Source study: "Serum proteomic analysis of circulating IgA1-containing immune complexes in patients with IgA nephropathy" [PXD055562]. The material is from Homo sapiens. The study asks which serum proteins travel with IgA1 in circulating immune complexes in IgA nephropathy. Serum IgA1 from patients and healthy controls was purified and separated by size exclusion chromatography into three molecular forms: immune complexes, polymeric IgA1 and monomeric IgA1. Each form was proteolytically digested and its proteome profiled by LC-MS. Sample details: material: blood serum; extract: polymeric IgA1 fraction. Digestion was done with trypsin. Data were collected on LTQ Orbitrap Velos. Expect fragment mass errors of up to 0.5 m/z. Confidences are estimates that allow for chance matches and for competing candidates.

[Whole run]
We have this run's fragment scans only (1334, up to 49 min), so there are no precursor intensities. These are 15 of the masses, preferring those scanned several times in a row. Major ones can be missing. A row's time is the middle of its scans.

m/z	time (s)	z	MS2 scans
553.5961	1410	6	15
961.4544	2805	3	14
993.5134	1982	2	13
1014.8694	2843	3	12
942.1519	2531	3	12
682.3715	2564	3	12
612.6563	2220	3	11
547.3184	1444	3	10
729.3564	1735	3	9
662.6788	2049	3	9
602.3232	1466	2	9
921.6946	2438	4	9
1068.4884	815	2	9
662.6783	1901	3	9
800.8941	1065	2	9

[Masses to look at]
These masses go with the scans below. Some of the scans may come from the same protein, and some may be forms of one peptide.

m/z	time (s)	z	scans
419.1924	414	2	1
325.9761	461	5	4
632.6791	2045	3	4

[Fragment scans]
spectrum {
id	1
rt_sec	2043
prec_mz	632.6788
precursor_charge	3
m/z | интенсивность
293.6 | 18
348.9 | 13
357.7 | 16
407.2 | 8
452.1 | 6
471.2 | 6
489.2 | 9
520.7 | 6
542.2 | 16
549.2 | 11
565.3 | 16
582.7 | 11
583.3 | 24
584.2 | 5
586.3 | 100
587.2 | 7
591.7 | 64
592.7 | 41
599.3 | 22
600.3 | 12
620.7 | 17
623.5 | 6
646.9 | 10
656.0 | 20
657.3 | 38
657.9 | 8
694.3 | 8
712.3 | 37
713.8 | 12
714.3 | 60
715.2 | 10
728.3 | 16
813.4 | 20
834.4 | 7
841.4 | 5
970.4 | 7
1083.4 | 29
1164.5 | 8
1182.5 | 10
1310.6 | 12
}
First choice: no peptide assigned

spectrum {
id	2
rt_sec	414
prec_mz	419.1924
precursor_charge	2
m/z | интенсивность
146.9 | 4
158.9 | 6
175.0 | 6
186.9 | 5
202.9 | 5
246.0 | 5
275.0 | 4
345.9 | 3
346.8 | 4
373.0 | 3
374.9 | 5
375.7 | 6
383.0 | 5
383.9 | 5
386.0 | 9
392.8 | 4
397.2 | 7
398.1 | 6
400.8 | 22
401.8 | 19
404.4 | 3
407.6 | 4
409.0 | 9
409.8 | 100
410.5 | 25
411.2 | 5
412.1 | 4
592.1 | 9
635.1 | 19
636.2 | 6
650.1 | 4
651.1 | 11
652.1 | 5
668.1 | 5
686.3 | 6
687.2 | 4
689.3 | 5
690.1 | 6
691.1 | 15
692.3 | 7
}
First choice: SDSFPER [70%]
From: Negative elongation factor E (NELFE, P18615), if the peptide is right
Assignments: {"y3": 400.8, "y5": 635.1, "b2": 202.9, "y3-H2O": 383.0, "a4": 409.0, "p-H2O++": 409.8, "y5 M+1": 636.2}

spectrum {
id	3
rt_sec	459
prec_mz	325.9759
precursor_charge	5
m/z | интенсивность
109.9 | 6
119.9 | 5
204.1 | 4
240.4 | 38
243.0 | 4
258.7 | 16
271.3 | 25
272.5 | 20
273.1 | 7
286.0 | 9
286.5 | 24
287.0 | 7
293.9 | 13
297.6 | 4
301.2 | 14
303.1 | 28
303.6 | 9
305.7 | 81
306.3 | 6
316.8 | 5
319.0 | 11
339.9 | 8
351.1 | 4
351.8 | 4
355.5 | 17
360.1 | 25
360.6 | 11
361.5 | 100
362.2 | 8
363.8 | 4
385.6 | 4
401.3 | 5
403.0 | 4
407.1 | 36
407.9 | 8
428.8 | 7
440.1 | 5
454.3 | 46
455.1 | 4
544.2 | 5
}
First choice: IRHHPEHFSGRPR [99%]
From: Fibronectin (FN1, P02751)
Assignments: {"y6++": 360.6, "y7+++": 286.5, "b7++": 454.3, "b7+++": 303.6}

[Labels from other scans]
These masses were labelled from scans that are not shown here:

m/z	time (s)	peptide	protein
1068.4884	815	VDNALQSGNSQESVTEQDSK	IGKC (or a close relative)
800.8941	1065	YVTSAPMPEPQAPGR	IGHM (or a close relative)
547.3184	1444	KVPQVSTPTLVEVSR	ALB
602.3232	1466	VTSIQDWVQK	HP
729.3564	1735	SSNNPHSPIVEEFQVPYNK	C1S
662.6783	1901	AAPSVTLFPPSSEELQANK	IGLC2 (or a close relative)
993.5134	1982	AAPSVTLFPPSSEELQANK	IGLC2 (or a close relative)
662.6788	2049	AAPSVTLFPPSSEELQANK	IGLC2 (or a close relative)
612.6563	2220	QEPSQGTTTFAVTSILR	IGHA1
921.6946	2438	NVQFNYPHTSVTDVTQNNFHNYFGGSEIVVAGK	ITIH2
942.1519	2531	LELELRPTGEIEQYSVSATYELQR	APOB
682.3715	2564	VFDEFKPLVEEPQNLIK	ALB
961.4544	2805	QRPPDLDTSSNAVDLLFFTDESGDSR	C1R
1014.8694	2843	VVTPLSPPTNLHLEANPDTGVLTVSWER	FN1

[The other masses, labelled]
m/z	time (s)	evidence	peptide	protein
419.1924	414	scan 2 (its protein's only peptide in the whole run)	SDSFPER (uncertain)	NELFE, if the peptide is right (rests on one peptide)
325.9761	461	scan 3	IRHHPEHFSGRPR	FN1
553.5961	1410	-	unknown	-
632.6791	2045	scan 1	unknown	-